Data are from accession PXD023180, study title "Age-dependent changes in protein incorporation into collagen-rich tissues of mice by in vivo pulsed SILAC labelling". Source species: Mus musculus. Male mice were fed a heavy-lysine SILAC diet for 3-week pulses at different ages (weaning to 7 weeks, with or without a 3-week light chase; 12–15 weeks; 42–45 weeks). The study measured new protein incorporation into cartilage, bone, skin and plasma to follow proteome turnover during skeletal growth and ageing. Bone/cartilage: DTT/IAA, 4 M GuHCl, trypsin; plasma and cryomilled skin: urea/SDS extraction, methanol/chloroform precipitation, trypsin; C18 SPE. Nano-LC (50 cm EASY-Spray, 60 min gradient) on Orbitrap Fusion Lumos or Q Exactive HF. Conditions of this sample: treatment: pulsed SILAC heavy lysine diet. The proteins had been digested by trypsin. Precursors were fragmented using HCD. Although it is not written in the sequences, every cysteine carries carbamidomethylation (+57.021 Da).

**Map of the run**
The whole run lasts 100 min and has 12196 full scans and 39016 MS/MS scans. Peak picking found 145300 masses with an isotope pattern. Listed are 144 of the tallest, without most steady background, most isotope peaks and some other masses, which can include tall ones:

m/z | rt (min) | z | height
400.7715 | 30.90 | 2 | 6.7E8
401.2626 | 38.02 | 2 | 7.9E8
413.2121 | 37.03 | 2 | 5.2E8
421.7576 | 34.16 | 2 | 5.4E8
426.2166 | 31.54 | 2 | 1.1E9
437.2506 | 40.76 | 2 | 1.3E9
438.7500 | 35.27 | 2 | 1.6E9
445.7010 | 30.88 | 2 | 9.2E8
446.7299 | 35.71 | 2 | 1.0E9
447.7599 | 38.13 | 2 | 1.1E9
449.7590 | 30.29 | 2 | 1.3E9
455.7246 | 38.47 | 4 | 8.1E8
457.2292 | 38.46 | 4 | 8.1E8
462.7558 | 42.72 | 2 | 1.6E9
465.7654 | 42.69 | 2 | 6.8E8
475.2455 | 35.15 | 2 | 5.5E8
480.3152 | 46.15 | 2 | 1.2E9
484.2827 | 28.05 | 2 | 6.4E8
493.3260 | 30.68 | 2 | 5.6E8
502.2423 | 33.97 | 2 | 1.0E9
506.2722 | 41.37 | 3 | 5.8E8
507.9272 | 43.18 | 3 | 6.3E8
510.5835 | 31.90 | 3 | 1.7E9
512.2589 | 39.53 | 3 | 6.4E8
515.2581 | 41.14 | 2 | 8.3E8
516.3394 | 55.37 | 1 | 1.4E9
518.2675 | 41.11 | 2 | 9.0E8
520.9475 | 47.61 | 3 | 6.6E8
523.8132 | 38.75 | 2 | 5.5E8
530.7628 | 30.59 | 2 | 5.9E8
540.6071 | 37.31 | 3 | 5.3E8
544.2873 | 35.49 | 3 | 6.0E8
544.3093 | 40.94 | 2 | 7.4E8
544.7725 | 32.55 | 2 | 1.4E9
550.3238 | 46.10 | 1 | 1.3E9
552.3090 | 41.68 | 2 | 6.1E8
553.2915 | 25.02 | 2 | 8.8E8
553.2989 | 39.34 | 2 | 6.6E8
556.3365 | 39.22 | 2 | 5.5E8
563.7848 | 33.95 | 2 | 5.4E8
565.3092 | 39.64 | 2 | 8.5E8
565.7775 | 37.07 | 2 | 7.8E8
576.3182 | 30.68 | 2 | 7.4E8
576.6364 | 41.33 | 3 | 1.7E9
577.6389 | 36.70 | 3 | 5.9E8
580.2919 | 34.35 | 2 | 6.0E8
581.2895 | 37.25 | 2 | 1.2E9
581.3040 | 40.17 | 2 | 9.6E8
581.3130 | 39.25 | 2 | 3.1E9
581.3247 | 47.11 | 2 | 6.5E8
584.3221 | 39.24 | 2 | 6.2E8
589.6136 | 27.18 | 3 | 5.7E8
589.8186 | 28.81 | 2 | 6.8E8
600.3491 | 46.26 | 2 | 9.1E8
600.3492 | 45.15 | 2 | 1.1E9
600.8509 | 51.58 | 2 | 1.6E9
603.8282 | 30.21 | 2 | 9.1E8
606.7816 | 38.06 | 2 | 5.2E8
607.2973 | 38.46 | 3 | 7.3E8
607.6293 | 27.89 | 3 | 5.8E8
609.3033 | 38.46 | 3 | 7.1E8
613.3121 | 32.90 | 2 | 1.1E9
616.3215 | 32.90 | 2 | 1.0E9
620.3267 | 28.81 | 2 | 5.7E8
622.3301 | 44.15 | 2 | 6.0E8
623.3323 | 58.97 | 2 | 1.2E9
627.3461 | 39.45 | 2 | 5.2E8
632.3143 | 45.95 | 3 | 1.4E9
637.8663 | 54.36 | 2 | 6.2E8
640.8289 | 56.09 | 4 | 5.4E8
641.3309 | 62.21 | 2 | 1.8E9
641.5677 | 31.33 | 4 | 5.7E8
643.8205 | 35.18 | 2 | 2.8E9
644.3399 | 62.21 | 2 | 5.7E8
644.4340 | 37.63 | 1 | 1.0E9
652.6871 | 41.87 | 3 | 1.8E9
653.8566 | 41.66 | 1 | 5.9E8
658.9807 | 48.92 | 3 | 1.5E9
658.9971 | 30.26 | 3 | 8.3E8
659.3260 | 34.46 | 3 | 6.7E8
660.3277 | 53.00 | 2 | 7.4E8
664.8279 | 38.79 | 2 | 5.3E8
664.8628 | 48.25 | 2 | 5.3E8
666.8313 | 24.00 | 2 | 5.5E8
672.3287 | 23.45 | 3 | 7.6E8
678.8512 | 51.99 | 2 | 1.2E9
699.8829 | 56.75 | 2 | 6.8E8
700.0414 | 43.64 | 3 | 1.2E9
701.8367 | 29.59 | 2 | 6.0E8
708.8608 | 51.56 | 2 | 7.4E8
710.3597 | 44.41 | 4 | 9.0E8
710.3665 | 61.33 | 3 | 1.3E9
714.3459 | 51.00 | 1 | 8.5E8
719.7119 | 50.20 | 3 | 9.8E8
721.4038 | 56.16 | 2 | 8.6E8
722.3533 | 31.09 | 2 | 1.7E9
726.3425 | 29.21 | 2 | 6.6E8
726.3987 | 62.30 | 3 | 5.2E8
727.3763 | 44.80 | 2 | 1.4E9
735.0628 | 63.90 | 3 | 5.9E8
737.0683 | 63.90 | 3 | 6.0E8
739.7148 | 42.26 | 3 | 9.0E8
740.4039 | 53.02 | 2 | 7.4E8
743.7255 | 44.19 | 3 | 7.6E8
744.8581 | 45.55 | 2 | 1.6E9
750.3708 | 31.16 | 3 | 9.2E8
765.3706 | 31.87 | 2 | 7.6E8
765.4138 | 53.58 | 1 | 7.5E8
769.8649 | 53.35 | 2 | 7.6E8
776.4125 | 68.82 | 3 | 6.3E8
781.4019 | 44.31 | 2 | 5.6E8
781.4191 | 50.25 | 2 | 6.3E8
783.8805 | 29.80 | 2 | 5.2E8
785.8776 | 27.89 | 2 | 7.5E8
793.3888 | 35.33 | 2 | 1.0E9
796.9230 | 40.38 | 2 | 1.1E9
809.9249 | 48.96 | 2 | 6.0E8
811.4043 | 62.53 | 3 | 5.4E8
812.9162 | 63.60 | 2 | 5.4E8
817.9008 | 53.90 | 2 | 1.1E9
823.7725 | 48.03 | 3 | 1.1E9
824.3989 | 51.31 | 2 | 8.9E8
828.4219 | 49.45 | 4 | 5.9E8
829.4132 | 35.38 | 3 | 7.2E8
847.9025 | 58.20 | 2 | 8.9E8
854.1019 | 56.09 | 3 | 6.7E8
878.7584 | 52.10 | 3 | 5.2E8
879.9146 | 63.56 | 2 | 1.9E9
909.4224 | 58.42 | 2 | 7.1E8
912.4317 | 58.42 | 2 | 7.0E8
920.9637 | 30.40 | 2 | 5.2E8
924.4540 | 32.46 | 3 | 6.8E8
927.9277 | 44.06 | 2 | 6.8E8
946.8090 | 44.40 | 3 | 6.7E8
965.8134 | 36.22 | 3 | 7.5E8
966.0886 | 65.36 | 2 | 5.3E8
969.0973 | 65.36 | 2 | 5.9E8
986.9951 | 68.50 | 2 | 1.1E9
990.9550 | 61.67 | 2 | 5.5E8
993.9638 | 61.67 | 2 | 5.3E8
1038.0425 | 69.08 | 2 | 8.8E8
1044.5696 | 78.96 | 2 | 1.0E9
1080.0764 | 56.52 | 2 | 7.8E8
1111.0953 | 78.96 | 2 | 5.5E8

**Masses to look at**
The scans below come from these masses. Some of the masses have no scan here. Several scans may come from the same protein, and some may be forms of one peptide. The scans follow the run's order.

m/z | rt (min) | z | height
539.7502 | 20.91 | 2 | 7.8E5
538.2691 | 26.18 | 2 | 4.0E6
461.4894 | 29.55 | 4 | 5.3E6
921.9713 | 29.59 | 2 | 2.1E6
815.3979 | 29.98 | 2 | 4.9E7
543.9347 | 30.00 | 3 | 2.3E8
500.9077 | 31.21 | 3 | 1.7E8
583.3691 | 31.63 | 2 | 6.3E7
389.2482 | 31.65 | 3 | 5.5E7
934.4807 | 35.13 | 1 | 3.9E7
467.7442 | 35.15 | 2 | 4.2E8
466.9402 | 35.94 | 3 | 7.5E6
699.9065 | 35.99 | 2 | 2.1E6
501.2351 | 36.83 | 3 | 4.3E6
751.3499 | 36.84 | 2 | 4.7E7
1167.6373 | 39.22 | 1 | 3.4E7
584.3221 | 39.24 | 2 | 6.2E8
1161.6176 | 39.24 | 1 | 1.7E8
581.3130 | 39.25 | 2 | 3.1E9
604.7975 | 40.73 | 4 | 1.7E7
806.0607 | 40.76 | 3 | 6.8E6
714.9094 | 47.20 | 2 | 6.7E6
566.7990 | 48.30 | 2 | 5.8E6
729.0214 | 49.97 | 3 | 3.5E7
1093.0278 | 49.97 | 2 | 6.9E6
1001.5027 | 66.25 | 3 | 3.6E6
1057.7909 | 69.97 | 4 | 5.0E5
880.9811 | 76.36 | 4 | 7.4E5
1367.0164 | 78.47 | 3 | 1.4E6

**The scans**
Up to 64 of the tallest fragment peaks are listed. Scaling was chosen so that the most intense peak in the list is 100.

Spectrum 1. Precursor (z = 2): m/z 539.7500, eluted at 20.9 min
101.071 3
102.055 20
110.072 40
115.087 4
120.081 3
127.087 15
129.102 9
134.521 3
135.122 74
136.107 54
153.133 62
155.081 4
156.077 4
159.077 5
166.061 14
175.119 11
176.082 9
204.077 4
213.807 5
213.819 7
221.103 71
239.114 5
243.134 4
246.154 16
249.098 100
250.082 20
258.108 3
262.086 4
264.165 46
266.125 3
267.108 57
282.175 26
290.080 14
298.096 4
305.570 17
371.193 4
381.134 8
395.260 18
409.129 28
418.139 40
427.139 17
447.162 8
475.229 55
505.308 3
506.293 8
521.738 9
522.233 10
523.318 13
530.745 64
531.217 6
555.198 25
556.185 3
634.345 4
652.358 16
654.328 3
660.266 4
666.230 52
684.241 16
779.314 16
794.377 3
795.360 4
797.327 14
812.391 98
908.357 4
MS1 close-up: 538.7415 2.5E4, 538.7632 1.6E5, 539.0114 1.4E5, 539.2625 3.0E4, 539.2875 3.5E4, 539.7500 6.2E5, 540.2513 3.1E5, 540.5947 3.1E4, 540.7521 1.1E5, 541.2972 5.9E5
What it could be:
#1 EHCEQLEK(+6), near certain, 99%
Source protein: Cytochrome b-c1 complex subunit 6, mitochondrial (Uqcrh, P99028)
Peaks accounted for:
101.071 3 Q immonium
102.055 20 a1
110.072 40 H immonium
115.087 4 unknown
120.081 3 unknown
127.087 15 unknown
129.102 9 unknown
134.521 3 unknown
135.122 74 y1-H2O
136.107 54 y1-NH3
153.133 62 y1
155.081 4 unknown
156.077 4 unknown
159.077 5 unknown
166.061 14 unknown
175.119 11 unknown
176.082 9 unknown
204.077 4 unknown
213.807 5 unknown
213.819 7 unknown
221.103 71 unknown
239.114 5 a2
243.134 4 internal LE
246.154 16 unknown
249.098 100 b2-H2O
250.082 20 unknown
258.108 3 internal EQ
262.086 4 internal CE-CO
264.165 46 y2-H2O
266.125 3 unknown
267.108 57 b2
282.175 26 y2
290.080 14 internal CE
298.096 4 internal HC
305.570 17 unknown
371.193 4 internal EQL
381.134 8 unknown
395.260 18 y3
409.129 28 b3-H2O
418.139 40 internal CEQ
427.139 17 b3
447.162 8 unknown
475.229 55 y7²⁺
505.308 3 y4-H2O
506.293 8 y4-NH3
521.738 9 unknown
522.233 10 unknown
523.318 13 y4
530.745 64 precursor-H2O²⁺
531.217 6 unknown
555.198 25 internal HCEQ
556.185 3 b4
634.345 4 y5-H2O
652.358 16 y5
654.328 3 unknown
660.266 4 unknown
666.230 52 b5-H2O
684.241 16 b5
779.314 16 b6-H2O
794.377 3 y6-H2O
795.360 4 y6-NH3
797.327 14 b6
812.391 98 y6
908.357 4 b7-H2O

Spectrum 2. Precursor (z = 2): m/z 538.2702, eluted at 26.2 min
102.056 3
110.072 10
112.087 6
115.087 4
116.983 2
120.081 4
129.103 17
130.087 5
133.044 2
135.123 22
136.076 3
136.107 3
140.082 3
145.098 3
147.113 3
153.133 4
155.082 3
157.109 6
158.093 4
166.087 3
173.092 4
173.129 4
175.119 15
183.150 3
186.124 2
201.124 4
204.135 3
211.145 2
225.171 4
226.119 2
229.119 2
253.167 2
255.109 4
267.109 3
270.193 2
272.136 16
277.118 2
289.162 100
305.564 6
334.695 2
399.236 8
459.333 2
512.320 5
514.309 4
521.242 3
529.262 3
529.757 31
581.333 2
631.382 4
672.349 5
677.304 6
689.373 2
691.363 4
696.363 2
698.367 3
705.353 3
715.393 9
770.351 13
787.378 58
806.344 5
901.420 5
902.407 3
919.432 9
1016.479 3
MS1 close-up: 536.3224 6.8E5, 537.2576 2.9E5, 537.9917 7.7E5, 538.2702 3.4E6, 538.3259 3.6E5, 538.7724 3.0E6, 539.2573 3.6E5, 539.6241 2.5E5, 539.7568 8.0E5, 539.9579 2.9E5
What it could be:
#1 RLELCDNR, near certain, 99%
Source protein: Cytochrome b-c1 complex subunit 6, mitochondrial (Uqcrh, P99028)
Peaks accounted for:
102.056 3 E immonium
110.072 10 unknown
112.087 6 R-NH3 immonium
115.087 4 unknown
116.983 2 unknown
120.081 4 unknown
129.103 17 unknown
130.087 5 unknown
133.044 2 C(cam) immonium
135.123 22 unknown
136.076 3 unknown
136.107 3 unknown
140.082 3 unknown
145.098 3 unknown
147.113 3 unknown
153.133 4 unknown
155.082 3 unknown
157.109 6 y1-H2O
158.093 4 y1-NH3
166.087 3 unknown
173.092 4 unknown
173.129 4 unknown
175.119 15 y1
183.150 3 unknown
186.124 2 unknown
201.124 4 unknown
204.135 3 unknown
211.145 2 unknown
225.171 4 unknown
226.119 2 unknown
229.119 2 unknown
253.167 2 b2-NH3
255.109 4 unknown
267.109 3 unknown
270.193 2 b2
272.136 16 y2-NH3
277.118 2 unknown
289.162 100 y2
305.564 6 unknown
334.695 2 unknown
399.236 8 b3
459.333 2 unknown
512.320 5 b4
514.309 4 unknown
521.242 3 unknown
529.262 3 precursor-H2O²⁺
529.757 31 precursor-NH3²⁺
581.333 2 unknown
631.382 4 unknown
672.349 5 b5
677.304 6 y5
689.373 2 unknown
691.363 4 unknown
696.363 2 unknown
698.367 3 unknown
705.353 3 unknown
715.393 9 unknown
770.351 13 b6-NH3
787.378 58 b6
806.344 5 y6
901.420 5 b7
902.407 3 y7-NH3
919.432 9 y7
1016.479 3 unknown

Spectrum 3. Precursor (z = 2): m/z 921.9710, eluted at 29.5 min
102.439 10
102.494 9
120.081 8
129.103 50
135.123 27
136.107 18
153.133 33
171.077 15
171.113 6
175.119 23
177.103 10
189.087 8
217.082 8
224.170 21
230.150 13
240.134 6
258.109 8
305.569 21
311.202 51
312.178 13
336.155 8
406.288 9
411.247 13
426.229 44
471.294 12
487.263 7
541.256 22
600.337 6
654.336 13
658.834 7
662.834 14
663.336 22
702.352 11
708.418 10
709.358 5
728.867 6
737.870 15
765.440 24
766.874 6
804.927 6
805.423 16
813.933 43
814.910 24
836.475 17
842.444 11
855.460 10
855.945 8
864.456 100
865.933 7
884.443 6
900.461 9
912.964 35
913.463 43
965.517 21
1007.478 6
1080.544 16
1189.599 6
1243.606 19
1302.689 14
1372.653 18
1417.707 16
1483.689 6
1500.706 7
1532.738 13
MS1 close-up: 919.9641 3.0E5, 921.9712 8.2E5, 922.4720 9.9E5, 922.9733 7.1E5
What it could be:
#1 ITKQEYDEAGPSIVHR, near certain, 99%
Source protein: Actin, alpha skeletal muscle (Acta1, P68134)
Peaks accounted for:
102.439 10 unknown
102.494 9 unknown
120.081 8 unknown
129.103 50 unknown
135.123 27 unknown
136.107 18 unknown
153.133 33 unknown
171.077 15 unknown
171.113 6 unknown
175.119 23 y1
177.103 10 unknown
189.087 8 unknown
217.082 8 unknown
224.170 21 unknown
230.150 13 unknown
240.134 6 unknown
258.109 8 internal EAG
305.569 21 unknown
311.202 51 unknown
312.178 13 y2
336.155 8 unknown
406.288 9 unknown
411.247 13 y3
426.229 44 unknown
471.294 12 b4
487.263 7 unknown
541.256 22 unknown
600.337 6 b5
654.336 13 unknown
658.834 7 unknown
662.834 14 unknown
663.336 22 unknown
702.352 11 unknown
708.418 10 y6
709.358 5 unknown
728.867 6 unknown
737.870 15 unknown
765.440 24 y7
766.874 6 unknown
804.927 6 unknown
805.423 16 unknown
813.933 43 unknown
814.910 24 y14²⁺
836.475 17 y8
842.444 11 unknown
855.460 10 unknown
855.945 8 unknown
864.456 100 unknown
865.933 7 unknown
884.443 6 unknown
900.461 9 unknown
912.964 35 precursor-H2O²⁺
913.463 43 precursor-NH3²⁺
965.517 21 y9
1007.478 6 b8
1080.544 16 y10
1189.599 6 unknown
1243.606 19 y11
1302.689 14 unknown
1372.653 18 y12
1417.707 16 unknown
1483.689 6 y13-NH3
1500.706 7 y13
1532.738 13 unknown

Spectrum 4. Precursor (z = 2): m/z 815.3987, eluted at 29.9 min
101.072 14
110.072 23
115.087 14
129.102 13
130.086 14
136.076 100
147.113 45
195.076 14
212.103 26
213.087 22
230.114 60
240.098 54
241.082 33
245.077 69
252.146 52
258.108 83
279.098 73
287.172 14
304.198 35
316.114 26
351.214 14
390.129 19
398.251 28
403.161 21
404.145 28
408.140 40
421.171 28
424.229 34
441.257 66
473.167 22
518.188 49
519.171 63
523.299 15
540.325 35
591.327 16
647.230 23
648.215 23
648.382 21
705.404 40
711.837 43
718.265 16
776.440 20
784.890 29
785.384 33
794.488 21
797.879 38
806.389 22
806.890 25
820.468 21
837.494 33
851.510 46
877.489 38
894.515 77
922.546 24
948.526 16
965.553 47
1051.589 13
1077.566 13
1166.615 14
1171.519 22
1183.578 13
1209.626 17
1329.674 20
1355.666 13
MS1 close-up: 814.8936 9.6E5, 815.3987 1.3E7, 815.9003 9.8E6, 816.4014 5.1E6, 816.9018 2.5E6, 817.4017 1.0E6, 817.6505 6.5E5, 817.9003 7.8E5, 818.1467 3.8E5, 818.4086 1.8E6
What it could be:
#1 QEYDEAGPSIVHR(cit)K, very likely, 90%
Source protein: Actin, alpha skeletal muscle (Acta1, P68134) (or a close relative)
Peaks accounted for:
101.072 14 a1
110.072 23 H immonium
115.087 14 unknown
129.102 13 y1-H2O
130.086 14 y1-NH3
136.076 100 Y immonium
147.113 45 y1
195.076 14 unknown
212.103 26 unknown
213.087 22 unknown
230.114 60 a2
240.098 54 b2-H2O
241.082 33 b2-NH3
245.077 69 internal DE
252.146 52 unknown
258.108 83 b2
279.098 73 internal YD
287.172 14 y2-NH3
304.198 35 y2
316.114 26 internal DEA
351.214 14 unknown
390.129 19 internal EYD-H2O
398.251 28 unknown
403.161 21 b3-H2O
404.145 28 b3-NH3
408.140 40 internal EYD
421.171 28 b3
424.229 34 y3-NH3
441.257 66 y3
473.167 22 unknown
518.188 49 b4-H2O
519.171 63 b4-NH3
523.299 15 y4-NH3
540.325 35 y4
591.327 16 unknown
647.230 23 b5-H2O
648.215 23 b5-NH3
648.382 21 unknown
705.404 40 unknown
711.837 43 unknown
718.265 16 b6-H2O
776.440 20 unknown
784.890 29 unknown
785.384 33 unknown
794.488 21 unknown
797.879 38 unknown
806.389 22 precursor-H2O²⁺
806.890 25 precursor-NH3²⁺
820.468 21 y7-NH3
837.494 33 y7
851.510 46 unknown
877.489 38 y8-NH3
894.515 77 y8
922.546 24 unknown
948.526 16 y9-NH3
965.553 47 y9
1051.589 13 unknown
1077.566 13 y10-NH3
1166.615 14 unknown
1171.519 22 b11-H2O
1183.578 13 unknown
1209.626 17 y11
1329.674 20 unknown
1355.666 13 y12-NH3

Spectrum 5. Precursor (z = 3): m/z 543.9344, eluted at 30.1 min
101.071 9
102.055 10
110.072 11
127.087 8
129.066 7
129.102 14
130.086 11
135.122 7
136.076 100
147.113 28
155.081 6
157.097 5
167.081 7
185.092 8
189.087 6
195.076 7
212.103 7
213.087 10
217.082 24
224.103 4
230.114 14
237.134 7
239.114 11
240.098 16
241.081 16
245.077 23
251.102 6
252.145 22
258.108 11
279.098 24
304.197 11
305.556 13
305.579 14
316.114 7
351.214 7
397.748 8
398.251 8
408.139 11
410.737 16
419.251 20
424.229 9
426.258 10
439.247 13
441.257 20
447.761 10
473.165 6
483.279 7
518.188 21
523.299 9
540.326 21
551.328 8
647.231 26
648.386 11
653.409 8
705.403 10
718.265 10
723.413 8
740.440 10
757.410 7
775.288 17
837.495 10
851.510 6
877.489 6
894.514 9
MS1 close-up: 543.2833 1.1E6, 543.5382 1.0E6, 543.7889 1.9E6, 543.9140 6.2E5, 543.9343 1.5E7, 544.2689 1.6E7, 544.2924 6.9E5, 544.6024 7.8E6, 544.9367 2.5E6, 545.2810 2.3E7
The same neutral mass as scan 4, at another charge and at about the same time. The peaks in common include that scan's b2, y1, y2, y3, y4, y7 and y8.
What it could be:
#1 QEYDEAGPSIVHR(cit)K, very likely, 90%
Source protein: Actin, alpha skeletal muscle (Acta1, P68134) (or a close relative)
Peaks accounted for:
101.071 9 a1
102.055 10 E immonium
110.072 11 H immonium
127.087 8 internal GP-CO
129.066 7 internal AG
129.102 14 y1-H2O
130.086 11 y1-NH3
135.122 7 unknown
136.076 100 Y immonium
147.113 28 y1
155.081 6 internal GP
157.097 5 internal PS-CO
167.081 7 internal PS-H2O
185.092 8 internal PS
189.087 6 unknown
195.076 7 unknown
212.103 7 unknown
213.087 10 unknown
217.082 24 internal DE-CO
224.103 4 unknown
230.114 14 a2
237.134 7 internal VH
239.114 11 unknown
240.098 16 b2-H2O
241.081 16 b2-NH3
245.077 23 internal DE
251.102 6 internal YD-CO
252.145 22 unknown
258.108 11 b2
279.098 24 internal YD
304.197 11 y2
305.556 13 unknown
305.579 14 unknown
316.114 7 internal DEA
351.214 7 unknown
397.748 8 unknown
398.251 8 unknown
408.139 11 internal EYD
410.737 16 y7-NH3²⁺
419.251 20 y7²⁺
424.229 9 y3-NH3
426.258 10 unknown
439.247 13 y8-NH3²⁺
441.257 20 y3
447.761 10 y8²⁺
473.165 6 unknown
483.279 7 y9²⁺
518.188 21 b4-H2O
523.299 9 y4-NH3
540.326 21 y4
551.328 8 unknown
647.231 26 b5-H2O
648.386 11 unknown
653.409 8 y5
705.403 10 unknown
718.265 10 b6-H2O
723.413 8 y6-NH3
740.440 10 y6
757.410 7 unknown
775.288 17 b7-H2O
837.495 10 y7
851.510 6 unknown
877.489 6 y8-NH3
894.514 9 y8

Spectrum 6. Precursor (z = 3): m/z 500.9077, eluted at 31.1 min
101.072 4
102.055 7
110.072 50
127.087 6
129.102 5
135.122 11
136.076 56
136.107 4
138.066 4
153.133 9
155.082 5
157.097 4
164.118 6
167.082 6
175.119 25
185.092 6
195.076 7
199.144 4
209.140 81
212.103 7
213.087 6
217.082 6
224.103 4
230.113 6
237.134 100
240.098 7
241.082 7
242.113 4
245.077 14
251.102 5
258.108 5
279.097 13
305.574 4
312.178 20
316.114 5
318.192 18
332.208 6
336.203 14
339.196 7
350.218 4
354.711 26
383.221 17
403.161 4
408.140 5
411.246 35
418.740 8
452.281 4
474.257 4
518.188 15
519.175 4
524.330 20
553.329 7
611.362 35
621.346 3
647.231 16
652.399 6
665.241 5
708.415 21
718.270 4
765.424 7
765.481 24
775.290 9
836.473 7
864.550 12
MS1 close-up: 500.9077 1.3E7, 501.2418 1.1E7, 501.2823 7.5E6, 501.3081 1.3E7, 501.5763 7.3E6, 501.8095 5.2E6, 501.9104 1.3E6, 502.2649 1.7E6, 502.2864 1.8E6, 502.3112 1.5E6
Against scan 3, this peptide measures about 342.23 Da lighter. Shared peaks include scan 3's y1, y2, y3, y6 and y8. Moved by the same mass: scan 3's b5 to 258.108 (b2 here), b8 to 665.241 (b5 here).
What it could be:
#1 QEYDEAGPSIVHR, near certain, 99%
Source protein: Actin, alpha skeletal muscle (Acta1, P68134) (or a close relative)
Peaks accounted for:
101.072 4 a1
102.055 7 E immonium
110.072 50 H immonium
127.087 6 internal GP-CO
129.102 5 unknown
135.122 11 unknown
136.076 56 Y immonium
136.107 4 unknown
138.066 4 unknown
153.133 9 unknown
155.082 5 internal GP
157.097 4 internal PS-CO
164.118 6 unknown
167.082 6 internal PS-H2O
175.119 25 y1
185.092 6 internal PS
195.076 7 unknown
199.144 4 unknown
209.140 81 internal VH-CO
212.103 7 unknown
213.087 6 unknown
217.082 6 internal DE-CO
224.103 4 internal GPS-H2O
230.113 6 a2
237.134 100 internal VH
240.098 7 b2-H2O
241.082 7 b2-NH3
242.113 4 internal GPS
245.077 14 internal DE
251.102 5 internal YD-CO
258.108 5 b2
279.097 13 internal YD
305.574 4 unknown
312.178 20 y2
316.114 5 internal DEA
318.192 18 unknown
332.208 6 unknown
336.203 14 unknown
339.196 7 unknown
350.218 4 internal IVH
354.711 26 y6²⁺
383.221 17 y7²⁺
403.161 4 b3-H2O
408.140 5 internal EYD
411.246 35 y3
418.740 8 y8²⁺
452.281 4 unknown
474.257 4 y9-H2O²⁺
518.188 15 b4-H2O
519.175 4 b4-NH3
524.330 20 y4
553.329 7 unknown
611.362 35 y5
621.346 3 unknown
647.231 16 b5-H2O
652.399 6 unknown
665.241 5 b5
708.415 21 y6
718.270 4 b6-H2O
765.424 7 unknown
765.481 24 unknown
775.290 9 b7-H2O
836.473 7 y8
864.550 12 unknown

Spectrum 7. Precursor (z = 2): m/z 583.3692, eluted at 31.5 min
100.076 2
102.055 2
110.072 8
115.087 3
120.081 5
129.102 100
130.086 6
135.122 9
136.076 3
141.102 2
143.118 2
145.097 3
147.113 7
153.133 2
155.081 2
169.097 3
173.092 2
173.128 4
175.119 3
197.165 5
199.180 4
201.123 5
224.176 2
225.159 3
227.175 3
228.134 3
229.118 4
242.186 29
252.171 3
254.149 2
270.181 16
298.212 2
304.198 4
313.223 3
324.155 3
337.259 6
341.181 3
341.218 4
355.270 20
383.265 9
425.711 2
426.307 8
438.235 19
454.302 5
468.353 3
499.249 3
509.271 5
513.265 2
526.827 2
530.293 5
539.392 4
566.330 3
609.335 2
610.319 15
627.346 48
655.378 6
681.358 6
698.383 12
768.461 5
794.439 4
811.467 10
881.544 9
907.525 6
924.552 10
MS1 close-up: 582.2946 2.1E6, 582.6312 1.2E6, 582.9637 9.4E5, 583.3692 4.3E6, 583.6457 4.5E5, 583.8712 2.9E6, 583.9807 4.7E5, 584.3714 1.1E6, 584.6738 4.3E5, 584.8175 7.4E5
What it could be:
#1 IKIIAPPER(cit)K, very likely, 90%
Source protein: Actin, alpha skeletal muscle (Acta1, P68134) (or a close relative)
Peaks accounted for:
100.076 2 unknown
102.055 2 E immonium
110.072 8 unknown
115.087 3 unknown
120.081 5 unknown
129.102 100 y1-H2O
130.086 6 y1-NH3
135.122 9 unknown
136.076 3 unknown
141.102 2 internal AP-CO
143.118 2 unknown
145.097 3 unknown
147.113 7 y1
153.133 2 unknown
155.081 2 unknown
169.097 3 internal AP
173.092 2 unknown
173.128 4 unknown
175.119 3 unknown
197.165 5 unknown
199.180 4 internal II-CO
201.123 5 unknown
224.176 2 b2-H2O
225.159 3 b2-NH3
227.175 3 internal II
228.134 3 unknown
229.118 4 unknown
242.186 29 b2
252.171 3 unknown
254.149 2 unknown
270.181 16 unknown
298.212 2 internal IIA
304.198 4 y2
313.223 3 unknown
324.155 3 internal PPE
337.259 6 b3-H2O
341.181 3 y6-NH3²⁺
341.218 4 unknown
355.270 20 b3
383.265 9 unknown
425.711 2 unknown
426.307 8 internal KIIA
438.235 19 unknown
454.302 5 unknown
468.353 3 b4
499.249 3 unknown
509.271 5 unknown
513.265 2 y4-NH3
526.827 2 y9²⁺
530.293 5 y4
539.392 4 b5
566.330 3 unknown
609.335 2 y5-H2O
610.319 15 y5-NH3
627.346 48 y5
655.378 6 unknown
681.358 6 y6-NH3
698.383 12 y6
768.461 5 unknown
794.439 4 y7-NH3
811.467 10 y7
881.544 9 unknown
907.525 6 y8-NH3
924.552 10 y8

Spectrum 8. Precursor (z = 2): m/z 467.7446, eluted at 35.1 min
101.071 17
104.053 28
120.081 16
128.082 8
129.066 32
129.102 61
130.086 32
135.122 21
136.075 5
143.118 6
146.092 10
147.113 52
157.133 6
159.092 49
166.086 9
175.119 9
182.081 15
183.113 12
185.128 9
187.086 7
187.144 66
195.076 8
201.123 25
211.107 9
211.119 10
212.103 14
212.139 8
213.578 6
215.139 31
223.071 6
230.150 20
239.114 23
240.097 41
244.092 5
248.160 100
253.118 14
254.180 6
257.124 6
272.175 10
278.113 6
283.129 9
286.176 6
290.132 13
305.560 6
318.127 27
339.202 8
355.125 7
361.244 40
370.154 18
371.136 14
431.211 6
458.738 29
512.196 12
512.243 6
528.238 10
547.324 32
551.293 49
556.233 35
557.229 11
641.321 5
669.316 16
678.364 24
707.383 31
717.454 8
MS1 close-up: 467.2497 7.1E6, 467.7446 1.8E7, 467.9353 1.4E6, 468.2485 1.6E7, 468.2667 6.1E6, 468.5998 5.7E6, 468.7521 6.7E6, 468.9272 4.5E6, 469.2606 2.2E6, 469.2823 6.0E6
What it could be:
#1 QQMWITK, near certain, 99%
Source protein: Actin, alpha skeletal muscle (Acta1, P68134)
Peaks accounted for:
101.071 17 a1
104.053 28 M immonium
120.081 16 unknown
128.082 8 unknown
129.066 32 unknown
129.102 61 y1-H2O
130.086 32 y1-NH3
135.122 21 unknown
136.075 5 unknown
143.118 6 unknown
146.092 10 unknown
147.113 52 y1
157.133 6 unknown
159.092 49 W immonium
166.086 9 unknown
175.119 9 unknown
182.081 15 unknown
183.113 12 unknown
185.128 9 unknown
187.086 7 unknown
187.144 66 internal IT-CO
195.076 8 unknown
201.123 25 unknown
211.107 9 unknown
211.119 10 unknown
212.103 14 unknown
212.139 8 unknown
213.578 6 unknown
215.139 31 internal IT
223.071 6 unknown
230.150 20 y2-H2O
239.114 23 b2-H2O
240.097 41 b2-NH3
244.092 5 unknown
248.160 100 y2
253.118 14 unknown
254.180 6 unknown
257.124 6 b2
272.175 10 unknown
278.113 6 unknown
283.129 9 unknown
286.176 6 unknown
290.132 13 internal MW-CO
305.560 6 unknown
318.127 27 internal MW
339.202 8 unknown
355.125 7 unknown
361.244 40 y3
370.154 18 b3-H2O
371.136 14 b3-NH3
431.211 6 internal MWI
458.738 29 precursor-H2O²⁺
512.196 12 unknown
512.243 6 unknown
528.238 10 unknown
547.324 32 y4
551.293 49 unknown
556.233 35 b4-H2O
557.229 11 unknown
641.321 5 unknown
669.316 16 b5-H2O
678.364 24 y5
707.383 31 unknown
717.454 8 unknown

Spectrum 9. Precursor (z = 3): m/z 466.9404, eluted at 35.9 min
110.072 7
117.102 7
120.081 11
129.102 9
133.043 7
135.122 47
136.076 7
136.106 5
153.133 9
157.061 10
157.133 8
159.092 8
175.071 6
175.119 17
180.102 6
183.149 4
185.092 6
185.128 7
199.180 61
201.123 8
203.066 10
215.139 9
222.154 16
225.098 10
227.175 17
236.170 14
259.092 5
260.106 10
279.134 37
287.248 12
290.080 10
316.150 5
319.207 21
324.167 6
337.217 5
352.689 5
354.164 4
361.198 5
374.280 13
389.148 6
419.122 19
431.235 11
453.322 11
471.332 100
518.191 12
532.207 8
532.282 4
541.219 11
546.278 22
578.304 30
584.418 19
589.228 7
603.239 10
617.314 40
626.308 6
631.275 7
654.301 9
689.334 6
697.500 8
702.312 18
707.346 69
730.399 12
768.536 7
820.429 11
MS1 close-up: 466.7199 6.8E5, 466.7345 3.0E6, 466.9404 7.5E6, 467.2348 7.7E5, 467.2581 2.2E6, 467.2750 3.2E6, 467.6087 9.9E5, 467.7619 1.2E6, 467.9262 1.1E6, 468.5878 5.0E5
What it could be:
#1 VCEEIAIIPSK(+6)K(+6), near certain, 99%
Source protein: Small ribosomal subunit protein eS17 (Rps17, P63276)
Peaks accounted for:
110.072 7 unknown
117.102 7 unknown
120.081 11 unknown
129.102 9 unknown
133.043 7 C(cam) immonium
135.122 47 y1-H2O
136.076 7 unknown
136.106 5 y1-NH3
153.133 9 y1
157.061 10 unknown
157.133 8 unknown
159.092 8 unknown
175.071 6 unknown
175.119 17 unknown
180.102 6 unknown
183.149 4 unknown
185.092 6 unknown
185.128 7 unknown
199.180 61 unknown
201.123 8 unknown
203.066 10 unknown
215.139 9 unknown
222.154 16 unknown
225.098 10 unknown
227.175 17 unknown
236.170 14 y4²⁺
259.092 5 unknown
260.106 10 b2
279.134 37 unknown
287.248 12 y2
290.080 10 unknown
316.150 5 unknown
319.207 21 internal PSK(+6)
324.167 6 unknown
337.217 5 unknown
352.689 5 unknown
354.164 4 unknown
361.198 5 unknown
374.280 13 y3
389.148 6 b3
419.122 19 internal CEE
431.235 11 unknown
453.322 11 y4-H2O
471.332 100 y4
518.191 12 b4
532.207 8 internal CEEI
532.282 4 unknown
541.219 11 unknown
546.278 22 unknown
578.304 30 unknown
584.418 19 y5
589.228 7 unknown
603.239 10 unknown
617.314 40 unknown
626.308 6 unknown
631.275 7 b5
654.301 9 unknown
689.334 6 unknown
697.500 8 y6
702.312 18 b6
707.346 69 unknown
730.399 12 unknown
768.536 7 y7
820.429 11 unknown

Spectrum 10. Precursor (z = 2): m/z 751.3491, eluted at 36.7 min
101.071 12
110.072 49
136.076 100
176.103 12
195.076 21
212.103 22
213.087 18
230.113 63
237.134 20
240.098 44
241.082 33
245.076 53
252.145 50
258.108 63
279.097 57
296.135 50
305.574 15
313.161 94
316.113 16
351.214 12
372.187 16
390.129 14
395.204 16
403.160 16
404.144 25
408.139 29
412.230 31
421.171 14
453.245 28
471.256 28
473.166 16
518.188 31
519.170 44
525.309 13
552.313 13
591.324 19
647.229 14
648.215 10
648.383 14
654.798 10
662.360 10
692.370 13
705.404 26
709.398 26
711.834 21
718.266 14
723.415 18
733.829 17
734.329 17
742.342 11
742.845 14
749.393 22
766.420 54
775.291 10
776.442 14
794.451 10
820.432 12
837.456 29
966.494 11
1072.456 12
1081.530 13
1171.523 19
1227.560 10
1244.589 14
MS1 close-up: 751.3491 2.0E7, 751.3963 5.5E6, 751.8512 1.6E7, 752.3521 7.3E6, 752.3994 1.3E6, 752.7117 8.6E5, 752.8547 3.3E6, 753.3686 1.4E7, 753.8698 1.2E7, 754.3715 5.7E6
Compared with scan 6, the neutral mass is about 0.98 Da heavier. The peaks in common include that scan's b2. Moved by the same mass: that scan's y1 to 176.103, y2 to 313.161, y3 to 412.230, y4 to 525.309, y6 to 709.398.
What it could be:
#1 QEYDEAGPSIVHR(cit), very likely, 90%
Source protein: Actin, alpha skeletal muscle (Acta1, P68134) (or a close relative)
Peaks accounted for:
101.071 12 a1
110.072 49 H immonium
136.076 100 Y immonium
176.103 12 y1
195.076 21 unknown
212.103 22 unknown
213.087 18 unknown
230.113 63 a2
237.134 20 internal VH
240.098 44 b2-H2O
241.082 33 b2-NH3
245.076 53 internal DE
252.145 50 unknown
258.108 63 b2
279.097 57 internal YD
296.135 50 y2-NH3
305.574 15 unknown
313.161 94 y2
316.113 16 internal DEA
351.214 12 unknown
372.187 16 unknown
390.129 14 internal EYD-H2O
395.204 16 y3-NH3
403.160 16 b3-H2O
404.144 25 b3-NH3
408.139 29 internal EYD
412.230 31 y3
421.171 14 b3
453.245 28 unknown
471.256 28 unknown
473.166 16 unknown
518.188 31 b4-H2O
519.170 44 b4-NH3
525.309 13 y4
552.313 13 unknown
591.324 19 unknown
647.229 14 b5-H2O
648.215 10 b5-NH3
648.383 14 unknown
654.798 10 b12-H2O²⁺
662.360 10 unknown
692.370 13 y6-NH3
705.404 26 unknown
709.398 26 y6
711.834 21 unknown
718.266 14 b6-H2O
723.415 18 unknown
733.829 17 unknown
734.329 17 unknown
742.342 11 precursor-H2O²⁺
742.845 14 precursor-H2O²⁺+i
749.393 22 y7-NH3
766.420 54 y7
775.291 10 b7-H2O
776.442 14 unknown
794.451 10 unknown
820.432 12 y8-NH3
837.456 29 y8
966.494 11 y9
1072.456 12 b10-H2O
1081.530 13 y10
1171.523 19 b11-H2O
1227.560 10 y11-NH3
1244.589 14 y11

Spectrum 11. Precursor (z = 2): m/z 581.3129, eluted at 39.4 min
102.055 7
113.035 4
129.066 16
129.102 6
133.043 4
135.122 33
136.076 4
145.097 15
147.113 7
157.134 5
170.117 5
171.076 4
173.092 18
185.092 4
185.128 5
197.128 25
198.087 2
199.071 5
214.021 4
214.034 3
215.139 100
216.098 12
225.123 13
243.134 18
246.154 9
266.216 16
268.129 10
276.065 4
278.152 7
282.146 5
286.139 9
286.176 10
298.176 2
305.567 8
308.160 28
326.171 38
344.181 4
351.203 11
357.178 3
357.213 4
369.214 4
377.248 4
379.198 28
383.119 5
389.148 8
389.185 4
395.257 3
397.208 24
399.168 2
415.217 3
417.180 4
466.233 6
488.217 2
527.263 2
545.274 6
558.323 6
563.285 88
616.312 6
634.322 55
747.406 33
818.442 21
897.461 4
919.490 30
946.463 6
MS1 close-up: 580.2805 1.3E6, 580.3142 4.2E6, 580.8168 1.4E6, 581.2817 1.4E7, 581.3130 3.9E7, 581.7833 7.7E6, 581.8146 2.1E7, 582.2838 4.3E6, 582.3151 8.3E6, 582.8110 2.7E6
What it could be:
#1 EITALAPSTMK, near certain, 99%
Source protein: Actin, alpha skeletal muscle (Acta1, P68134) (or a close relative)
Peaks accounted for:
102.055 7 a1
113.035 4 unknown
129.066 16 unknown
129.102 6 y1-H2O
133.043 4 unknown
135.122 33 unknown
136.076 4 unknown
145.097 15 internal TA-CO
147.113 7 y1
157.134 5 internal AL-CO
170.117 5 unknown
171.076 4 unknown
173.092 18 internal TA
185.092 4 internal PS
185.128 5 internal AL
197.128 25 unknown
198.087 2 unknown
199.071 5 unknown
214.021 4 unknown
214.034 3 unknown
215.139 100 a2
216.098 12 unknown
225.123 13 b2-H2O
243.134 18 b2
246.154 9 unknown
266.216 16 unknown
268.129 10 internal PST-H2O
276.065 4 unknown
278.152 7 y2
282.146 5 y5²⁺
286.139 9 internal PST
286.176 10 internal ITA
298.176 2 unknown
305.567 8 unknown
308.160 28 unknown
326.171 38 b3-H2O
344.181 4 b3
351.203 11 unknown
357.178 3 internal APST
357.213 4 internal TALA
369.214 4 internal LAPS
377.248 4 unknown
379.198 28 y3
383.119 5 unknown
389.148 8 unknown
389.185 4 unknown
395.257 3 unknown
397.208 24 b4-H2O
399.168 2 unknown
415.217 3 b4
417.180 4 internal PSTM
466.233 6 y4
488.217 2 unknown
527.263 2 unknown
545.274 6 y5-H2O
558.323 6 unknown
563.285 88 y5
616.312 6 y6-H2O
634.322 55 y6
747.406 33 y7
818.442 21 y8
897.461 4 unknown
919.490 30 y9
946.463 6 unknown

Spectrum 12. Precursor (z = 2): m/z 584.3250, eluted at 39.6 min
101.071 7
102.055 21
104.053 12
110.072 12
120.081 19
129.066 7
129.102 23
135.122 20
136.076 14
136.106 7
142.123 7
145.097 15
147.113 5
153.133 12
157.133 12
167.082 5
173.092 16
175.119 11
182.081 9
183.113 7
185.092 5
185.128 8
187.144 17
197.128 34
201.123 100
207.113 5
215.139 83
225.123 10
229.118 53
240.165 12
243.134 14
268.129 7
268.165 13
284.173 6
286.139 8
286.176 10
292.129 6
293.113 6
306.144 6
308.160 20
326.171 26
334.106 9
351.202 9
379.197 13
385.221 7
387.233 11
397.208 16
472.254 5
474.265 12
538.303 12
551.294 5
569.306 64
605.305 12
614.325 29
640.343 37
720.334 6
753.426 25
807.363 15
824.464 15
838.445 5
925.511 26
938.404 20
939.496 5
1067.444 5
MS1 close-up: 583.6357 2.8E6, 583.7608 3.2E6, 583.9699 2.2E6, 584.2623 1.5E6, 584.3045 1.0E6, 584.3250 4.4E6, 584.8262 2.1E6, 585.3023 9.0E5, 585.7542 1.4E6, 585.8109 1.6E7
Relative to scan 11, this peptide measures about 6.02 Da heavier. Recurring here: scan 11's b2. Moved by the same mass: that scan's y1 to 153.133, y2 to 284.173, y3 to 385.221, y4 to 472.254, y5 to 569.306.
What it could be:
#1 EITALAPSTMK(+6), near certain, 99%
Source protein: Actin, alpha skeletal muscle (Acta1, P68134) (or a close relative)
Peaks accounted for:
101.071 7 unknown
102.055 21 a1
104.053 12 M immonium
110.072 12 unknown
120.081 19 unknown
129.066 7 unknown
129.102 23 unknown
135.122 20 y1-H2O
136.076 14 unknown
136.106 7 y1-NH3
142.123 7 unknown
145.097 15 unknown
147.113 5 unknown
153.133 12 y1
157.133 12 unknown
167.082 5 unknown
173.092 16 unknown
175.119 11 unknown
182.081 9 unknown
183.113 7 unknown
185.092 5 unknown
185.128 8 unknown
187.144 17 unknown
197.128 34 unknown
201.123 100 unknown
207.113 5 unknown
215.139 83 a2
225.123 10 b2-H2O
229.118 53 unknown
240.165 12 unknown
243.134 14 b2
268.129 7 internal PST-H2O
268.165 13 internal ITA-H2O
284.173 6 y2
286.139 8 internal PST
286.176 10 internal ITA
292.129 6 unknown
293.113 6 unknown
306.144 6 unknown
308.160 20 unknown
326.171 26 b3-H2O
334.106 9 unknown
351.202 9 unknown
379.197 13 unknown
385.221 7 y3
387.233 11 unknown
397.208 16 b4-H2O
472.254 5 y4
474.265 12 unknown
538.303 12 unknown
551.294 5 y5-H2O
569.306 64 y5
605.305 12 unknown
614.325 29 unknown
640.343 37 y6
720.334 6 unknown
753.426 25 y7
807.363 15 unknown
824.464 15 y8
838.445 5 unknown
925.511 26 y9
938.404 20 unknown
939.496 5 unknown
1067.444 5 unknown

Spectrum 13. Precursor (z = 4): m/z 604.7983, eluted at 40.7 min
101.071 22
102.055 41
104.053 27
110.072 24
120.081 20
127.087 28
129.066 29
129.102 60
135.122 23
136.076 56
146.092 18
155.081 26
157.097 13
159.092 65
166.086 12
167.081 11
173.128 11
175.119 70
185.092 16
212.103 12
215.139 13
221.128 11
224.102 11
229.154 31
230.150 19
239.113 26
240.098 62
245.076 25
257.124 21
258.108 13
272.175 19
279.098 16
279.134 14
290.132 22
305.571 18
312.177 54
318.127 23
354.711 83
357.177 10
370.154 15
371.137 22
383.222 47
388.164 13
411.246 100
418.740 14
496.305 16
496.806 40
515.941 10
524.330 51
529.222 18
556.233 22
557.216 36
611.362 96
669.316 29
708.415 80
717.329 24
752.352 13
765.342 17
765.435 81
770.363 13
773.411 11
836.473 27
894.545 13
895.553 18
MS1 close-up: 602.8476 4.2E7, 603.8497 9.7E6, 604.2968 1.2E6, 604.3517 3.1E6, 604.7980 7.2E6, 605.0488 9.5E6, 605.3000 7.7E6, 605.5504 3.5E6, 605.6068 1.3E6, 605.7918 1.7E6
Compared with scan 3, this peptide measures about 573.24 Da heavier. Recurring here: that scan's y1, y2, y3, y6, y7 and y8.
What it could be:
#1 QQMWITKQEYDEAGPSIVHR, near certain, 99%
Source protein: Actin, alpha skeletal muscle (Acta1, P68134)
Peaks accounted for:
101.071 22 a1
102.055 41 E immonium
104.053 27 M immonium
110.072 24 H immonium
120.081 20 unknown
127.087 28 internal GP-CO
129.066 29 internal AG
129.102 60 unknown
135.122 23 unknown
136.076 56 Y immonium
146.092 18 unknown
155.081 26 internal GP
157.097 13 internal PS-CO
159.092 65 W immonium
166.086 12 unknown
167.081 11 internal PS-H2O
173.128 11 unknown
175.119 70 y1
185.092 16 internal PS
212.103 12 unknown
215.139 13 internal IT
221.128 11 unknown
224.102 11 unknown
229.154 31 unknown
230.150 19 internal TK
239.113 26 b2-H2O
240.098 62 b2-NH3
245.076 25 internal DE
257.124 21 b2
258.108 13 internal QE
272.175 19 unknown
279.098 16 internal YD
279.134 14 unknown
290.132 22 internal MW-CO
305.571 18 unknown
312.177 54 y2
318.127 23 internal MW
354.711 83 y6²⁺
357.177 10 unknown
370.154 15 b3-H2O
371.137 22 b3-NH3
383.222 47 y7²⁺
388.164 13 b3
411.246 100 y3
418.740 14 y8²⁺
496.305 16 unknown
496.806 40 unknown
515.941 10 unknown
524.330 51 y4
529.222 18 unknown
556.233 22 b4-H2O
557.216 36 b4-NH3
611.362 96 y5
669.316 29 b5-H2O
708.415 80 y6
717.329 24 b11-H2O²⁺
752.352 13 unknown
765.342 17 unknown
765.435 81 y7
770.363 13 b6-H2O
773.411 11 unknown
836.473 27 y8
894.545 13 unknown
895.553 18 unknown

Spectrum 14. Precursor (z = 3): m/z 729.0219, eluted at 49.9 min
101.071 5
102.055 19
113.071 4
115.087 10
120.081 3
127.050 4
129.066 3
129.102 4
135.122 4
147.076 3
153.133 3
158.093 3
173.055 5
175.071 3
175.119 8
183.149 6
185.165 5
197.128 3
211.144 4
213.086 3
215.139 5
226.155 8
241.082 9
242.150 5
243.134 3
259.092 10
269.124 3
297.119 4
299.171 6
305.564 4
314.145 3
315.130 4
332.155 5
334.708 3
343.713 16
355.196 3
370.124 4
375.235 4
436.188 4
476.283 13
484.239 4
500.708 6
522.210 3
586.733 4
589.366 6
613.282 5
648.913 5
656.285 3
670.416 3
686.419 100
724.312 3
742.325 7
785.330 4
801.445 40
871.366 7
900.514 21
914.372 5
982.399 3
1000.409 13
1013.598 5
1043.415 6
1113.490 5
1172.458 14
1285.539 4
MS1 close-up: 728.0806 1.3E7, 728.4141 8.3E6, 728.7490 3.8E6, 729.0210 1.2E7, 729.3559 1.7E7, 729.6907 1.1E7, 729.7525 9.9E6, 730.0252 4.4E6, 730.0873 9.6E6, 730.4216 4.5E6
What it could be:
#1 GDPKEEEEEELVDPLTTVR, near certain, 99%
Source protein: Cytochrome b-c1 complex subunit 6, mitochondrial (Uqcrh, P99028)
Peaks accounted for:
101.071 5 unknown
102.055 19 E immonium
113.071 4 unknown
115.087 10 unknown
120.081 3 unknown
127.050 4 unknown
129.066 3 unknown
129.102 4 unknown
135.122 4 unknown
147.076 3 unknown
153.133 3 unknown
158.093 3 y1-NH3
173.055 5 b2
175.071 3 unknown
175.119 8 y1
183.149 6 internal PL-CO
185.165 5 unknown
197.128 3 internal LT-H2O
211.144 4 internal PL
213.086 3 internal DP
215.139 5 internal LT
226.155 8 internal PK
241.082 9 internal EE-H2O
242.150 5 unknown
243.134 3 internal EL
259.092 10 internal EE
269.124 3 unknown
297.119 4 unknown
299.171 6 unknown
305.564 4 unknown
314.145 3 unknown
315.130 4 unknown
332.155 5 unknown
334.708 3 y6-H2O²⁺
343.713 16 y6²⁺
355.196 3 internal PKE
370.124 4 unknown
375.235 4 y3
436.188 4 unknown
476.283 13 y4
484.239 4 internal PKEE
500.708 6 unknown
522.210 3 b9²⁺
586.733 4 b10²⁺
589.366 6 y5
613.282 5 internal PKEEE
648.913 5 unknown
656.285 3 b6
670.416 3 unknown
686.419 100 y6
724.312 3 unknown
742.325 7 internal PKEEEE
785.330 4 b7
801.445 40 y7
871.366 7 unknown
900.514 21 y8
914.372 5 b8
982.399 3 unknown
1000.409 13 unknown
1013.598 5 y9
1043.415 6 b9
1113.490 5 unknown
1172.458 14 b10
1285.539 4 b11

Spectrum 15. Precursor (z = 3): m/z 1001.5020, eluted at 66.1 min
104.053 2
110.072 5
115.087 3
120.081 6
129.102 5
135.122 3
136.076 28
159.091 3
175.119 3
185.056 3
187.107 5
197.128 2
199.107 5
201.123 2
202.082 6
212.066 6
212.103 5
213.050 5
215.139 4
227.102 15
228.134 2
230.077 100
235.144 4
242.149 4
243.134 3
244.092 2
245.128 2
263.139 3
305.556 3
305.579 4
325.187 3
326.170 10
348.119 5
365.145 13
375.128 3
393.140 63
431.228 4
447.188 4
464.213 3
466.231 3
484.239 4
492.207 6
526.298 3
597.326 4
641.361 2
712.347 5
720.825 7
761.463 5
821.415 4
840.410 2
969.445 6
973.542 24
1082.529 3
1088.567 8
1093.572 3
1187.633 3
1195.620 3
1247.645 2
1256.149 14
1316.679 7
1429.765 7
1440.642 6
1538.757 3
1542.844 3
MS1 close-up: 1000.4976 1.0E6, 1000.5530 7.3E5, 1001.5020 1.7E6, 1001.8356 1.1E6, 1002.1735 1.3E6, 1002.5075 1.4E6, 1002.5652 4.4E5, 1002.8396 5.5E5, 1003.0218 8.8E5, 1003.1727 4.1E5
What it could be:
#1 DNYVPEVSALDQEIIEVDPDTK(+6)EMLK(+6), very likely, 90%
Source protein: Small ribosomal subunit protein eS17 (Rps17, P63276)
Peaks accounted for:
104.053 2 M immonium
110.072 5 unknown
115.087 3 unknown
120.081 6 unknown
129.102 5 unknown
135.122 3 y1-H2O
136.076 28 Y immonium
159.091 3 unknown
175.119 3 unknown
185.056 3 unknown
187.107 5 internal VS
197.128 2 internal VP
199.107 5 internal PE-CO
201.123 2 unknown
202.082 6 a2
212.066 6 b2-H2O
212.103 5 unknown
213.050 5 b2-NH3
215.139 4 internal EI-CO
227.102 15 internal PE
228.134 2 unknown
230.077 100 b2
235.144 4 internal YV-CO
242.149 4 unknown
243.134 3 internal EI
244.092 2 internal DQ
245.128 2 unknown
263.139 3 internal YV
305.556 3 unknown
305.579 4 unknown
325.187 3 unknown
326.170 10 internal VPE
348.119 5 unknown
365.145 13 a3
375.128 3 b3-H2O
393.140 63 b3
431.228 4 unknown
447.188 4 unknown
464.213 3 a4
466.231 3 unknown
484.239 4 internal PEVSA
492.207 6 b4
526.298 3 y4
597.326 4 internal PEVSAL
641.361 2 unknown
712.347 5 unknown
720.825 7 unknown
761.463 5 y6
821.415 4 unknown
840.410 2 unknown
969.445 6 unknown
973.542 24 y8
1082.529 3 unknown
1088.567 8 y9
1093.572 3 y19²⁺
1187.633 3 y10
1195.620 3 unknown
1247.645 2 y22-NH3²⁺
1256.149 14 y22²⁺
1316.679 7 y11
1429.765 7 y12
1440.642 6 unknown
1538.757 3 unknown
1542.844 3 y13

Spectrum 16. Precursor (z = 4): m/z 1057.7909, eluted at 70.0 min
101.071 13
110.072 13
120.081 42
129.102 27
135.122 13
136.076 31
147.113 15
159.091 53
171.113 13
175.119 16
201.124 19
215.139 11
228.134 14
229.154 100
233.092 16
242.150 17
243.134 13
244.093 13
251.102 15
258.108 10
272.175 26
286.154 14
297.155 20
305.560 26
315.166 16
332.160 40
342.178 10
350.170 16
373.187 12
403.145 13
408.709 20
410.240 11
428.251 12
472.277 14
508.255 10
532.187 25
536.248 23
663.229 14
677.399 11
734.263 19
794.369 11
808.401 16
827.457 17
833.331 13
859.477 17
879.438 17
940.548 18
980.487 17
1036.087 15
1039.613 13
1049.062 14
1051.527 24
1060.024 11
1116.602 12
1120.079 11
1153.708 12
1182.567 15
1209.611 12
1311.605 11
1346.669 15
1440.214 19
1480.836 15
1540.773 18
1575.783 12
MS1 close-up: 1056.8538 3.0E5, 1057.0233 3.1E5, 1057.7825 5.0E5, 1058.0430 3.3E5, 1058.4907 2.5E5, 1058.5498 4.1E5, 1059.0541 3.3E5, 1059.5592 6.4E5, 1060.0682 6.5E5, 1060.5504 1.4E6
What it could be:
#1 YSVWIGGSILASLSTFQQMWITKQEYDEAGPSIVHRK as its M+2 isotope, toss-up, 55%
#2 another sequence or form, toss-up, 45%
Source protein: Actin, alpha skeletal muscle (Acta1, P68134), if the peptide is right
Peaks accounted for:
101.071 13 Q immonium
110.072 13 H immonium
120.081 42 F immonium
129.102 27 y1-H2O
135.122 13 unknown
136.076 31 Y immonium
147.113 15 y1
159.091 53 W immonium
171.113 13 unknown
175.119 16 unknown
201.124 19 unknown
215.139 11 unknown
228.134 14 internal IGG
229.154 100 unknown
233.092 16 b2-H2O
242.150 17 unknown
243.134 13 unknown
244.093 13 unknown
251.102 15 b2
258.108 10 internal EAG
272.175 26 unknown
286.154 14 unknown
297.155 20 unknown
305.560 26 unknown
315.166 16 internal IGGS
332.160 40 b3-H2O
342.178 10 unknown
350.170 16 b3
373.187 12 internal SVW
403.145 13 unknown
408.709 20 unknown
410.240 11 y7-NH3²⁺
428.251 12 unknown
472.277 14 unknown
508.255 10 a4
532.187 25 unknown
536.248 23 b4
663.229 14 unknown
677.399 11 unknown
734.263 19 unknown
794.369 11 unknown
808.401 16 unknown
827.457 17 unknown
833.331 13 unknown
859.477 17 unknown
879.438 17 unknown
940.548 18 unknown
980.487 17 unknown
1036.087 15 unknown
1039.613 13 unknown
1049.062 14 unknown
1051.527 24 unknown
1060.024 11 unknown
1116.602 12 unknown
1120.079 11 unknown
1153.708 12 unknown
1182.567 15 unknown
1209.611 12 unknown
1311.605 11 unknown
1346.669 15 unknown
1440.214 19 y24²⁺
1480.836 15 unknown
1540.773 18 unknown
1575.783 12 y27²⁺

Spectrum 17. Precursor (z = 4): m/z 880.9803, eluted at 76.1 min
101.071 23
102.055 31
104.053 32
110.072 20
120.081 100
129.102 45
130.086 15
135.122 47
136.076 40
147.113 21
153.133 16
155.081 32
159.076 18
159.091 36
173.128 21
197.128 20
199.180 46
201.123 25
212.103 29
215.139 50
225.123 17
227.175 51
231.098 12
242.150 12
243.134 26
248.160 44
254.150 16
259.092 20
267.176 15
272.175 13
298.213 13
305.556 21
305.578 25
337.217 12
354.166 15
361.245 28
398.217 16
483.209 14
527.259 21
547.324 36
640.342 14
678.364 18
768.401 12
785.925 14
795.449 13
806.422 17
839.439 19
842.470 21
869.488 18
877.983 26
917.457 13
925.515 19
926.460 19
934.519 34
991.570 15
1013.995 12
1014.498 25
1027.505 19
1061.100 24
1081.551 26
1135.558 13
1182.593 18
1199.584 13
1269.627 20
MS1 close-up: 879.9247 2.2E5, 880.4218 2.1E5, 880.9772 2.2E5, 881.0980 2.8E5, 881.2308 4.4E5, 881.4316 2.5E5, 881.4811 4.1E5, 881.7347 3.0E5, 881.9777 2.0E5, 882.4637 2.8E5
Compared with scan 8, this peptide measures about 2586.42 Da heavier. Recurring here: scan 8's y1, y2, y3, y4 and y5.
What it could be:
#1 IIAPPERKYSVWIGGSILASLSTFQQMWITK, very likely, 90%
Source protein: Actin, alpha skeletal muscle (Acta1, P68134)
Peaks accounted for:
101.071 23 Q immonium
102.055 31 E immonium
104.053 32 M immonium
110.072 20 unknown
120.081 100 F immonium
129.102 45 y1-H2O
130.086 15 y1-NH3
135.122 47 unknown
136.076 40 Y immonium
147.113 21 y1
153.133 16 unknown
155.081 32 unknown
159.076 18 internal AS
159.091 36 W immonium
173.128 21 internal SI-CO
197.128 20 internal IT-H2O
199.180 46 a2
201.123 25 internal SI
212.103 29 unknown
215.139 50 internal IT
225.123 17 unknown
227.175 51 b2
231.098 12 unknown
242.150 12 unknown
243.134 26 unknown
248.160 44 y2
254.150 16 unknown
259.092 20 unknown
267.176 15 unknown
272.175 13 unknown
298.213 13 b3
305.556 21 unknown
305.578 25 unknown
337.217 12 unknown
354.166 15 unknown
361.245 28 y3
398.217 16 unknown
483.209 14 unknown
527.259 21 unknown
547.324 36 y4
640.342 14 unknown
678.364 18 y5
768.401 12 unknown
785.925 14 unknown
795.449 13 unknown
806.422 17 y6
839.439 19 unknown
842.470 21 unknown
869.488 18 unknown
877.983 26 b16²⁺
917.457 13 y7-NH3
925.515 19 b17-H2O²⁺
926.460 19 unknown
934.519 34 b17²⁺
991.570 15 unknown
1013.995 12 unknown
1014.498 25 unknown
1027.505 19 unknown
1061.100 24 b20-H2O²⁺
1081.551 26 y8
1135.558 13 unknown
1182.593 18 y9
1199.584 13 unknown
1269.627 20 y10

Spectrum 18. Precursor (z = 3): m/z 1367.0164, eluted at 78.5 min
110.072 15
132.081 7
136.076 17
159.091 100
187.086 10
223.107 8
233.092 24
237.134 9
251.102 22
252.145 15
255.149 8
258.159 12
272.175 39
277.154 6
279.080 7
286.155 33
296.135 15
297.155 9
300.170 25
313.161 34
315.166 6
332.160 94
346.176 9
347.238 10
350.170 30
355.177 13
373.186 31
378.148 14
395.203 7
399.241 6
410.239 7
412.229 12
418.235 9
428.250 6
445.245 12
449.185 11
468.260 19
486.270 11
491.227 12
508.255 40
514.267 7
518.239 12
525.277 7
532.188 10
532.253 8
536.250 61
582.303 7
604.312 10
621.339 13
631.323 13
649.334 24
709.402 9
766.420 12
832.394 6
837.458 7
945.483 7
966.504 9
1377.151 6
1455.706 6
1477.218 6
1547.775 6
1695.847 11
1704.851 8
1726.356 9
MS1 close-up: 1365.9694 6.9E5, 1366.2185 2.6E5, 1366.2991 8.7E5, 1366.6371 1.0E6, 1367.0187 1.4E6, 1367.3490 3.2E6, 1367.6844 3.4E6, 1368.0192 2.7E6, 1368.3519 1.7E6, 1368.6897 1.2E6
What it could be:
#1 YSVWIGGSILASLSTFQQMWITKQEYDEAGPSIVHR(cit), toss-up, 40%
#2 another sequence or form, toss-up, 60%
Source protein: Actin, alpha skeletal muscle (Acta1, P68134), if the peptide is right
Peaks accounted for:
110.072 15 H immonium
132.081 7 unknown
136.076 17 Y immonium
159.091 100 W immonium
187.086 10 unknown
223.107 8 a2
233.092 24 b2-H2O
237.134 9 internal VH
251.102 22 b2
252.145 15 unknown
255.149 8 unknown
258.159 12 internal VW-CO
272.175 39 internal WI-CO
277.154 6 unknown
279.080 7 unknown
286.155 33 internal VW
296.135 15 y2-NH3
297.155 9 unknown
300.170 25 internal WI
313.161 34 y2
315.166 6 internal IGGS
332.160 94 b3-H2O
346.176 9 unknown
347.238 10 unknown
350.170 30 b3
355.177 13 internal SVW-H2O
373.186 31 internal SVW
378.148 14 unknown
395.203 7 y3-NH3
399.241 6 internal VWI
410.239 7 unknown
412.229 12 y3
418.235 9 unknown
428.250 6 unknown
445.245 12 unknown
449.185 11 unknown
468.260 19 unknown
486.270 11 internal SVWI
491.227 12 unknown
508.255 40 a4
514.267 7 unknown
518.239 12 b4-H2O
525.277 7 unknown
532.188 10 unknown
532.253 8 unknown
536.250 61 b4
582.303 7 unknown
604.312 10 unknown
621.339 13 a5
631.323 13 b5-H2O
649.334 24 b5
709.402 9 y6
766.420 12 y7
832.394 6 b8-H2O
837.458 7 y8
945.483 7 b9-H2O
966.504 9 y9
1377.151 6 unknown
1455.706 6 unknown
1477.218 6 unknown
1547.775 6 unknown
1695.847 11 unknown
1704.851 8 unknown
1726.356 9 unknown

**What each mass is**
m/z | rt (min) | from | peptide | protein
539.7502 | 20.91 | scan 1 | EHCEQLEK(+6) | Uqcrh
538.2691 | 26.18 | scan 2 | RLELCDNR | Uqcrh
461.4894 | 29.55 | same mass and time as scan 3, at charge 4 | ITKQEYDEAGPSIVHR | Acta1
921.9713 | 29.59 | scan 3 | ITKQEYDEAGPSIVHR | Acta1
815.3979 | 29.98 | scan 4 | QEYDEAGPSIVHR(cit)K | Acta1 (or a close relative)
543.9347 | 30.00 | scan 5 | QEYDEAGPSIVHR(cit)K | Acta1 (or a close relative)
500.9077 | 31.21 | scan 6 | QEYDEAGPSIVHR | Acta1 (or a close relative)
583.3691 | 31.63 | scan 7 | IKIIAPPER(cit)K | Acta1 (or a close relative)
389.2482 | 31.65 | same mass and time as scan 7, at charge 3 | IKIIAPPER(cit)K | Acta1 (or a close relative)
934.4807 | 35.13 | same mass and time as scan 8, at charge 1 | QQMWITK | Acta1
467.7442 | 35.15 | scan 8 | QQMWITK | Acta1
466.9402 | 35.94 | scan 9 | VCEEIAIIPSK(+6)K(+6) | Rps17
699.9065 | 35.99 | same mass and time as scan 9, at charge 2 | VCEEIAIIPSK(+6)K(+6) | Rps17
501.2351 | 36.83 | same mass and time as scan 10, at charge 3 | QEYDEAGPSIVHR(cit) | Acta1 (or a close relative)
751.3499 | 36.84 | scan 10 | QEYDEAGPSIVHR(cit) | Acta1 (or a close relative)
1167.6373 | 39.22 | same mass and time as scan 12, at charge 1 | EITALAPSTMK(+6) | Acta1 (or a close relative)
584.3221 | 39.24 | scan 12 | EITALAPSTMK(+6) | Acta1 (or a close relative)
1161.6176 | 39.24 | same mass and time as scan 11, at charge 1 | EITALAPSTMK | Acta1 (or a close relative)
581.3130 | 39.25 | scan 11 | EITALAPSTMK | Acta1 (or a close relative)
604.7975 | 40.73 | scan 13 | QQMWITKQEYDEAGPSIVHR | Acta1
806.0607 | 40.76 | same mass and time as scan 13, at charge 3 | QQMWITKQEYDEAGPSIVHR | Acta1
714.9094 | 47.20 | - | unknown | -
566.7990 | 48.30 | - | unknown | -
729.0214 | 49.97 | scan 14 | GDPKEEEEEELVDPLTTVR | Uqcrh
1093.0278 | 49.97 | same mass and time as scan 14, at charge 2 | GDPKEEEEEELVDPLTTVR | Uqcrh
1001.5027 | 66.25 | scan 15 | DNYVPEVSALDQEIIEVDPDTK(+6)EMLK(+6) | Rps17
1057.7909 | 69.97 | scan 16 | YSVWIGGSILASLSTFQQMWITKQEYDEAGPSIVHRK as its M+2 isotope (uncertain) | Acta1, if the peptide is right
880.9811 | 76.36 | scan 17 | IIAPPERKYSVWIGGSILASLSTFQQMWITK | Acta1
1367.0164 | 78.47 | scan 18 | YSVWIGGSILASLSTFQQMWITKQEYDEAGPSIVHR(cit) (only a guess) | Acta1, if the peptide is right

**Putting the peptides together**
- Scans 1, 2 and 14: 3 peptides of Cytochrome b-c1 complex subunit 6, mitochondrial (Uqcrh, P99028). These scans cover residues 14-40 and 47-54 of its 89 residues.
- Scans 3, 4, 5, 6, 7, 8, 10, 11, 12, 13 and 17: 8 peptides of Actin, alpha skeletal muscle (Acta1, P68134). These scans cover residues 318-375 of its 377 residues. 4 of the peptides could also come from a close relative. Scans 16 and 18 may belong here too.
- Scans 9 and 15: 2 peptides of Small ribosomal subunit protein eS17 (Rps17, P63276). These scans cover residues 34-45 and 82-107 of its 135 residues.